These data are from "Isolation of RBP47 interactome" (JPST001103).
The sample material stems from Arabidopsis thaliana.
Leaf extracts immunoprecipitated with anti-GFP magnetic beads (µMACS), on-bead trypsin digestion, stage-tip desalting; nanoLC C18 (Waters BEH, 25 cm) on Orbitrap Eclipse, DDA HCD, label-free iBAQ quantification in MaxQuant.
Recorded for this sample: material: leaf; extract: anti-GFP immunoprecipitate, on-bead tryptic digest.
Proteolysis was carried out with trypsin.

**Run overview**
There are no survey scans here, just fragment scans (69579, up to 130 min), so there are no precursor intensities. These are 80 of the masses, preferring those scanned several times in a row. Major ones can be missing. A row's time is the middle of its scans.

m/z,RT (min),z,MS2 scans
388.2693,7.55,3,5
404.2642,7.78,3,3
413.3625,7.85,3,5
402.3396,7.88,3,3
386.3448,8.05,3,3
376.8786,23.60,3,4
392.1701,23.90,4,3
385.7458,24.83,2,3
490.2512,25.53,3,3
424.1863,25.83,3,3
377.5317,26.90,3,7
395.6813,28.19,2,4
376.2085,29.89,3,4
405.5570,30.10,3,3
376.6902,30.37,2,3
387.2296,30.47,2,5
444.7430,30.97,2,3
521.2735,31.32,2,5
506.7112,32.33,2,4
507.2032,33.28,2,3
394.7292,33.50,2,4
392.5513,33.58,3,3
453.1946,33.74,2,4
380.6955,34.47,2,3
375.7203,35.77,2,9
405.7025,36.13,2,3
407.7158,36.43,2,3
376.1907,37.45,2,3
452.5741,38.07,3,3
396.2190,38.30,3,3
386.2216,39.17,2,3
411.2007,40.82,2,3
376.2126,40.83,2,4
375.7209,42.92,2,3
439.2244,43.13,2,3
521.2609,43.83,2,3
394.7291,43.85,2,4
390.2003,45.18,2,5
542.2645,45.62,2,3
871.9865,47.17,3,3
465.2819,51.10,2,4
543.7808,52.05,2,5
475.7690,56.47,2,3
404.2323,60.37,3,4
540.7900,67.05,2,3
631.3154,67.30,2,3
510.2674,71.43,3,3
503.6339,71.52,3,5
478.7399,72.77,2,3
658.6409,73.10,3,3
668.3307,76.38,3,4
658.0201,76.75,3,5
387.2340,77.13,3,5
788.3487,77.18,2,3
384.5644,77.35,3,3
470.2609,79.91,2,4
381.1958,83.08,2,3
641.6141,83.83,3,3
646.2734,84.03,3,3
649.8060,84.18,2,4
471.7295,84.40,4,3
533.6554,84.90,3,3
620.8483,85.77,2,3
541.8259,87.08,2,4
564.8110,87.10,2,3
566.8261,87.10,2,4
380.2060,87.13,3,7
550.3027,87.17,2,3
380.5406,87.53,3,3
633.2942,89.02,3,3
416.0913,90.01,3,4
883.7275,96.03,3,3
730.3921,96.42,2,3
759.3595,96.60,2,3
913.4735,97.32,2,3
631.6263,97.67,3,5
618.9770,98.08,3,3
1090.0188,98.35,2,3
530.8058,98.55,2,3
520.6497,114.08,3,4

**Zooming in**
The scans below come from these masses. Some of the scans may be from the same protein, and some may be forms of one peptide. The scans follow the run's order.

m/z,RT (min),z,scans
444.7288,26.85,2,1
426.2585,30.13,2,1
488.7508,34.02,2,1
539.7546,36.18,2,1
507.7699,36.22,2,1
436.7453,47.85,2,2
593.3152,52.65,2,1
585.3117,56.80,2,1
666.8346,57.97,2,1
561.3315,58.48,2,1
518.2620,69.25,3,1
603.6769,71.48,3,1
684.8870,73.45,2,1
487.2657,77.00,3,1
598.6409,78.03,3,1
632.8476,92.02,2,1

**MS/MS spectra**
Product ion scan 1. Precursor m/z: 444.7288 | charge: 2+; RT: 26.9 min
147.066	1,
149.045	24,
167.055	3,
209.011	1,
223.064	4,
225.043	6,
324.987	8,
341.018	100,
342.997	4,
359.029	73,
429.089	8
Call: HIQYGNR selected as M+1 0.40
Assigned peaks: no ion series assigned

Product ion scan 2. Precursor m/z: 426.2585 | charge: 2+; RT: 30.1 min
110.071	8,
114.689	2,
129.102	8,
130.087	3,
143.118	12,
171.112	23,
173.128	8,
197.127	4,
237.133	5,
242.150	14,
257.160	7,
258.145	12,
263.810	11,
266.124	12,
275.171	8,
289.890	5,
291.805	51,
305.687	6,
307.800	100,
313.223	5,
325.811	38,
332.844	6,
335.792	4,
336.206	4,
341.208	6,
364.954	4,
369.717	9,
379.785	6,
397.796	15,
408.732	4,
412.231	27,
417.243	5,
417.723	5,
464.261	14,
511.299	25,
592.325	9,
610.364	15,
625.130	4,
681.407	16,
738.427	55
Call: LGAVVHQK 0.99
Assigned peaks: 110.071 = H immonium, 129.102 = y1-H2O+, 130.087 = y1-NH3+, 143.118 = a2+, 171.112 = b2+, 237.133 = internal VH, 242.150 = b3+, 257.160 = y2-H2O+, 258.145 = y2-NH3+, 266.124 = internal HQ, 275.171 = y2+, 305.687 = y5++, 341.208 = y6++, 369.717 = y7++, 412.231 = y3+, 464.261 = internal VVHQ, 511.299 = y4+, 610.364 = y5+, 681.407 = y6+, 738.427 = y7+

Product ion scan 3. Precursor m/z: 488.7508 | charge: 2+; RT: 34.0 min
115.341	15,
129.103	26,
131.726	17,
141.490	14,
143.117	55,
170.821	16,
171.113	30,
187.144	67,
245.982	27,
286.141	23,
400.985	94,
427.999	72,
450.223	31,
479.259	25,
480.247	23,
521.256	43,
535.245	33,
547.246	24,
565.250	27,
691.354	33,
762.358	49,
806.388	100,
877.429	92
Call: VADGLASESK 0.99
Assigned peaks: 129.103 = y1-H2O+, 143.117 = a2+, 171.113 = b2+, 286.141 = b3+, 450.223 = y4+, 480.247 = precursor-NH3++, 521.256 = y5+, 691.354 = y7+, 806.388 = y8+, 877.429 = y9+

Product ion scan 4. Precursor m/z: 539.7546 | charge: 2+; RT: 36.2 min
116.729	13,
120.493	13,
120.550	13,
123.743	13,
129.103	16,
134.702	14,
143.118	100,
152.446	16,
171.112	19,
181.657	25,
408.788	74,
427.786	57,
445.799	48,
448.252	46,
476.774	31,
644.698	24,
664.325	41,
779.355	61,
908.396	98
Call: GIEDSESSVR 0.90
Assigned peaks: 143.118 = a2+, 171.112 = b2+, 448.252 = y4+, 664.325 = y6+, 779.355 = y7+, 908.396 = y8+

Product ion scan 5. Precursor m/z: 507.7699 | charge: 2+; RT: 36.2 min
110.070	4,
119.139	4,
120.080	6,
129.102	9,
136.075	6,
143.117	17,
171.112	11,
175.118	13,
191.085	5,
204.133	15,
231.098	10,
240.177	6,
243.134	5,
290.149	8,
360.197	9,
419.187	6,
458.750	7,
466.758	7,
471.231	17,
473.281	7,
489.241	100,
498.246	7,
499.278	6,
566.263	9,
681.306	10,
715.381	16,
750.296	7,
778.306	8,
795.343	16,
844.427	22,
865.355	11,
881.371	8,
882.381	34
Call: AVENQLANR 0.99
Assigned peaks: 143.117 = a2+, 171.112 = b2+, 175.118 = y1+, 360.197 = y3+, 473.281 = y4+, 715.381 = y6+, 844.427 = y7+

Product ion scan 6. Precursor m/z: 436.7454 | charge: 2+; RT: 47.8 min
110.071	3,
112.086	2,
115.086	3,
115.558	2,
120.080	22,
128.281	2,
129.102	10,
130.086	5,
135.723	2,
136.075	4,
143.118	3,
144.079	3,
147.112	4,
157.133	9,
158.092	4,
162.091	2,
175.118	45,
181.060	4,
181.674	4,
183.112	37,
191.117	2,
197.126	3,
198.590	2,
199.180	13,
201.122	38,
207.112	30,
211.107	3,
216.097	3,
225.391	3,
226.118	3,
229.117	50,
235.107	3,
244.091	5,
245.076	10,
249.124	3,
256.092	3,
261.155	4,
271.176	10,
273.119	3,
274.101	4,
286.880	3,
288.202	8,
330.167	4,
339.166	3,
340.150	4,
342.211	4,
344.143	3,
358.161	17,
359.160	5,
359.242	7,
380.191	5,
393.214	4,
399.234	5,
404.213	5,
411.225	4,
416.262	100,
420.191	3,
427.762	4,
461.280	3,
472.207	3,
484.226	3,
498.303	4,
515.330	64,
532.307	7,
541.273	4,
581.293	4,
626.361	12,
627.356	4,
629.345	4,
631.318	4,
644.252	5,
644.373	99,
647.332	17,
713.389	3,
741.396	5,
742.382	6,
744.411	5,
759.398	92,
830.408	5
Call: LDEVGAIR 0.99
Assigned peaks: 112.086 = R-NH3 immonium, 158.092 = y1-NH3+, 175.118 = y1+, 201.122 = a2+, 211.107 = b2-H2O+, 229.117 = b2+, 245.076 = internal DE, 271.176 = y2-NH3+, 288.202 = y2+, 330.167 = a3+, 340.150 = b3-H2O+, 342.211 = y3-NH3+, 344.143 = internal DEV, 358.161 = b3+, 359.242 = y3+, 399.234 = y4-NH3+, 416.262 = y4+, 498.303 = y5-NH3+, 515.330 = y5+, 626.361 = y6-H2O+, 644.373 = y6+, 741.396 = y7-H2O+, 759.398 = y7+

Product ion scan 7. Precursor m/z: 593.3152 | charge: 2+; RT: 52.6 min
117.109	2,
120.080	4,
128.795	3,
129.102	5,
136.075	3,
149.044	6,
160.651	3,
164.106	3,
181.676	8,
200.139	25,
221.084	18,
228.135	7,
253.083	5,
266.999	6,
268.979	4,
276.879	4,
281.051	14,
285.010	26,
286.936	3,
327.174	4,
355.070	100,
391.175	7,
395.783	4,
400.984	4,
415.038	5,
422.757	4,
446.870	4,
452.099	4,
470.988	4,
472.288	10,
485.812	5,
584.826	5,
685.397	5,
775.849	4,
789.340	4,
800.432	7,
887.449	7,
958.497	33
Call: NIASDNVPLSR 0.99
Assigned peaks: 200.139 = a2+, 228.135 = b2+, 472.288 = y4+, 685.397 = y6+, 800.432 = y7+, 887.449 = y8+, 958.497 = y9+

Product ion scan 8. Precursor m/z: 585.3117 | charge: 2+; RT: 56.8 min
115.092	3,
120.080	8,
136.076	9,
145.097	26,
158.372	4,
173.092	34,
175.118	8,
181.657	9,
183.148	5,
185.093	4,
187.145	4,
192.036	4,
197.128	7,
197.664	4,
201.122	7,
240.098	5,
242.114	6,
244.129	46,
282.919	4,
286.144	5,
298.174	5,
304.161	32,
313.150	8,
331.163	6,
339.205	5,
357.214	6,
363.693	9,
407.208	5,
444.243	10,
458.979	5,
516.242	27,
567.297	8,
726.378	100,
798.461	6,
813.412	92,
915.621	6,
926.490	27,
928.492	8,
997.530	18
Call: TAALSPIPDER 0.99
Assigned peaks: 145.097 = a2+, 173.092 = b2+, 175.118 = y1+, 185.093 = internal SP, 201.122 = internal LS, 244.129 = b3+, 298.174 = internal LSP, 304.161 = y2+, 339.205 = b4-H2O+, 357.214 = b4+, 363.693 = y6++, 407.208 = y7++, 444.243 = b5+, 516.242 = y4+, 726.378 = y6+, 813.412 = y7+, 926.490 = y8+, 997.530 = y9+

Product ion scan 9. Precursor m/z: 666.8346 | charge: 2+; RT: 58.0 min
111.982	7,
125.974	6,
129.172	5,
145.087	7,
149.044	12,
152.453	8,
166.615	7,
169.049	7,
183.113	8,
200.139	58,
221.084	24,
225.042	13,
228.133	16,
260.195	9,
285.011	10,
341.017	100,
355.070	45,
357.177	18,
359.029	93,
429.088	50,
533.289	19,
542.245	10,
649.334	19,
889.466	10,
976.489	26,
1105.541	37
Call: NLESENIGTDIK 0.90
Assigned peaks: 200.139 = a2+, 228.133 = b2+, 260.195 = y2+, 357.177 = b3+, 533.289 = y5+, 889.466 = y8+, 976.489 = y9+, 1105.541 = y10+

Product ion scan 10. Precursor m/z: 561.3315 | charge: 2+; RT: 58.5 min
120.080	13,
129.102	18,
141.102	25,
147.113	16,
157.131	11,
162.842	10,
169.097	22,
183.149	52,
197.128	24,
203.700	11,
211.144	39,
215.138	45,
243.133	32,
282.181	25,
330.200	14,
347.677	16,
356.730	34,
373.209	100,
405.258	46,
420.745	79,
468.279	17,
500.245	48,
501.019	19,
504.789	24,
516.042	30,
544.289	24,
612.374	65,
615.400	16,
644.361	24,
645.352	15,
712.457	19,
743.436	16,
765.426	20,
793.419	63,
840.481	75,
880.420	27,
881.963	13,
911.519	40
Call: LPAPVVATPEK 0.99
Assigned peaks: 129.102 = y1-H2O+, 141.102 = internal PA-CO, 147.113 = y1+, 169.097 = internal PA, 183.149 = a2+, 197.128 = internal PV, 211.144 = b2+, 282.181 = b3+, 373.209 = y3+, 420.745 = y8++, 468.279 = internal PVVAT, 504.789 = y10++, 644.361 = y6+, 743.436 = y7+, 840.481 = y8+, 911.519 = y9+

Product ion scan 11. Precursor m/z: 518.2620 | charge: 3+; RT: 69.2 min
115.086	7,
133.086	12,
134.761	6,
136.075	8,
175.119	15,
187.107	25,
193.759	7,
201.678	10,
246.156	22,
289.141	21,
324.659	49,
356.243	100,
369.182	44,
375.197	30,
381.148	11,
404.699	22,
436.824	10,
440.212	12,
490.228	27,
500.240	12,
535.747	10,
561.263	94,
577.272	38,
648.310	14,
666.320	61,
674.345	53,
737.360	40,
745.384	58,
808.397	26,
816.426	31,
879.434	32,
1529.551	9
Call: HAGDLTAAAALADEAR 0.99
Assigned peaks: 175.119 = y1+, 246.156 = y2+, 289.141 = b6-H2O++, 324.659 = b7-H2O++, 369.182 = b8++, 375.197 = y3+, 381.148 = b4+, 404.699 = b9++, 440.212 = b10++, 490.228 = y4+, 561.263 = y5+, 577.272 = b6-H2O+, 648.310 = b7-H2O+, 666.320 = b7+, 674.345 = y6+, 737.360 = b8+, 745.384 = y7+, 808.397 = b9+, 816.426 = y8+, 879.434 = b10+

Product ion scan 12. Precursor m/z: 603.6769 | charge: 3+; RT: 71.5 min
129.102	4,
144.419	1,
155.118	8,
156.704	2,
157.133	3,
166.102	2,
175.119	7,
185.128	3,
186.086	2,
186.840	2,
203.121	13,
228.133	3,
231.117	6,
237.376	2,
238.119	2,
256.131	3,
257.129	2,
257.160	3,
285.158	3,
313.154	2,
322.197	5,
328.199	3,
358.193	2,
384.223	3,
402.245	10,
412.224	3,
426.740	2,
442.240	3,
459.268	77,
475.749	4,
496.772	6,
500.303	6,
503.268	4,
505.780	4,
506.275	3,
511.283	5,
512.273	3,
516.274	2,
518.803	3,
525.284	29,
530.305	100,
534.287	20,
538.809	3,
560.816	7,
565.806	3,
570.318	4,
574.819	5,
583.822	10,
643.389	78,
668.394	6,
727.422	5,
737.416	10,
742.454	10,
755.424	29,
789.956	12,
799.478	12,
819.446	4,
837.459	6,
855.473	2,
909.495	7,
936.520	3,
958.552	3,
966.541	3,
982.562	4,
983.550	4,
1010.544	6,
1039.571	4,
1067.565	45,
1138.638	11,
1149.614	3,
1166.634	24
Call: VMLRPASPGTGVIAGGAVR 0.99
Assigned peaks: 157.133 = internal IA-CO, 175.119 = y1+, 185.128 = internal IA, 186.086 = internal AGG, 203.121 = a2+, 228.133 = internal GAV, 231.117 = b2+, 238.119 = internal PAS-H2O, 256.131 = internal PAS, 257.160 = y2-NH3+, 285.158 = internal GGAV, 322.197 = y7++, 328.199 = y3-NH3+, 402.245 = y4+, 426.740 = b8++, 442.240 = y5-NH3+, 459.268 = y5+, 496.772 = b10-H2O++, 500.303 = b4+, 505.780 = b10++, 518.803 = y12-H2O++, 525.284 = b11-H2O++, 530.305 = y6+, 534.287 = b11++, 574.819 = b12-H2O++, 583.822 = b12++, 643.389 = y7+, 668.394 = b6+, 737.416 = b7-H2O+, 742.454 = y8+, 755.424 = b7+, 789.956 = y17++, 799.478 = y9+, 855.473 = y18++, 909.495 = b9+, 1010.544 = b10+, 1039.571 = a11+, 1067.565 = b11+, 1138.638 = a12+, 1149.614 = b12-NH3+, 1166.634 = b12+

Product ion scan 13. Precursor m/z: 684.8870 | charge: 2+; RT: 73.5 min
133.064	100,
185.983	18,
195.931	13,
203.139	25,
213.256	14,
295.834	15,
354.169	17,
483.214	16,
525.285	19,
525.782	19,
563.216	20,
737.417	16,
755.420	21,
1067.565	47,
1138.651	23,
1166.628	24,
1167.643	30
Against scan 12, this peptide measures about 440.25 Da lighter. Shared peaks include that scan's b7+, b11+ and b12+. Shifted by that mass: scan 12's y7+ to 203.139 (y2+ here).
Call: VMLRPASPGTGVIA 0.90
Assigned peaks: 203.139 = y2+, 525.285 = b11-H2O++, 737.417 = b7-H2O+, 755.420 = b7+, 1067.565 = b11+, 1138.651 = y12+, 1166.628 = b12+

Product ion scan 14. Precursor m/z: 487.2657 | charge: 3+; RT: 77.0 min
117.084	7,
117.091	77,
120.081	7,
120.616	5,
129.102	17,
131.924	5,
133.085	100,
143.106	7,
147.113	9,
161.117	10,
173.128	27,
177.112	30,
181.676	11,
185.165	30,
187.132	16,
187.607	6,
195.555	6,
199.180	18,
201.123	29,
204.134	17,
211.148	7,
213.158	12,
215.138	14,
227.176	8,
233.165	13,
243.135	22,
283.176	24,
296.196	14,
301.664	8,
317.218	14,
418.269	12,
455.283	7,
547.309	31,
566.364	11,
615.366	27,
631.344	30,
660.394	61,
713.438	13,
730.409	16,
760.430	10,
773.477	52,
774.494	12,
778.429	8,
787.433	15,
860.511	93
Call: IVLEM[Oxidation]AGVENALGK 0.99
Assigned peaks: 129.102 = y1-H2O+, 147.113 = y1+, 185.165 = a2+, 204.134 = y2+, 213.158 = b2+, 243.135 = y5-NH3++, 317.218 = y3+, 455.283 = b4+, 631.344 = y6+, 730.409 = y7+, 787.433 = y8+

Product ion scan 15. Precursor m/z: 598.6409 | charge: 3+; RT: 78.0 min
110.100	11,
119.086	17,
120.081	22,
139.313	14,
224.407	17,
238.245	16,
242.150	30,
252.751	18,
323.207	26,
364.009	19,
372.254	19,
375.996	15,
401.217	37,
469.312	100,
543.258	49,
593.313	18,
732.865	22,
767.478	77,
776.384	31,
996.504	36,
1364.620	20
Call: LQSPENKPFAQMFQK selected as M+1 0.60
Assigned peaks: 120.081 = F immonium, 242.150 = b2+, 732.865 = y12++, 776.384 = y13++, 996.504 = y8+

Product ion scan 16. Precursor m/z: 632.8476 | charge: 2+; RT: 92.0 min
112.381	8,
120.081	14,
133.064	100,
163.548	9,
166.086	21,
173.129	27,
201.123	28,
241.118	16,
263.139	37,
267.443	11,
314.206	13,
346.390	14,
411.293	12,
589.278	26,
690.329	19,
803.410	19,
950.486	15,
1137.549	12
Call: SLLFLTPSEEK selected as M+1 0.99
Assigned peaks: 120.081 = F immonium, 173.129 = a2+, 201.123 = b2+, 314.206 = b3+, 589.278 = y5+, 690.329 = y6+, 803.410 = y7+, 950.486 = y8+

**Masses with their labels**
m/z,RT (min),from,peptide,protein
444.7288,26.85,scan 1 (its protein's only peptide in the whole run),HIQYGNR selected as M+1 (only a guess),"Large ribosomal subunit protein bL28m (A0A7G2F7A4), if the peptide is right (rests on one peptide)"
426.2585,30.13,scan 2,LGAVVHQK,RPL7AA (or a close relative)
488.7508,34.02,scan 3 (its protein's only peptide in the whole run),VADGLASESK,hypothetical protein (A0A7G2DUB1) (rests on one peptide)
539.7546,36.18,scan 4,GIEDSESSVR,SWEETIE
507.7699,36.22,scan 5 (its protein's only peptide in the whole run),AVENQLANR,OTU5 (rests on one peptide)
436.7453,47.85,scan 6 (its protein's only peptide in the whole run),LDEVGAIR,MED19A (rests on one peptide)
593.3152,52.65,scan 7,NIASDNVPLSR,SWEETIE
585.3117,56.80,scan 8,TAALSPIPDER,SAD2
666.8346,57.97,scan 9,NLESENIGTDIK,SWEETIE
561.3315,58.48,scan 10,LPAPVVATPEK,SWEETIE
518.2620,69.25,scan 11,HAGDLTAAAALADEAR,NAA15
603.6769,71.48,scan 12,VMLRPASPGTGVIAGGAVR,rps5
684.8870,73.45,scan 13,VMLRPASPGTGVIA,rps5
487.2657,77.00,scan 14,IVLEM[Oxidation]AGVENALGK,rps5
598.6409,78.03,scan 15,LQSPENKPFAQMFQK selected as M+1 (uncertain),"SAD2, if the peptide is right"
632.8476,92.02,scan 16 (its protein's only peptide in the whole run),SLLFLTPSEEK selected as M+1,RH32 (rests on one peptide)

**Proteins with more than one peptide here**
- Scans 4, 7, 9 and 10: 4 peptides of Protein SWEETIE (SWEETIE, F4HRS2). These scans cover residues 4-14, 240-249, 1971-1981 and 2158-2169 of its 2222 residues.
- Scans 12, 13 and 14: 3 peptides of Small ribosomal subunit protein uS5c (rps5, P93014). These scans cover residues 231-263 of its 303 residues.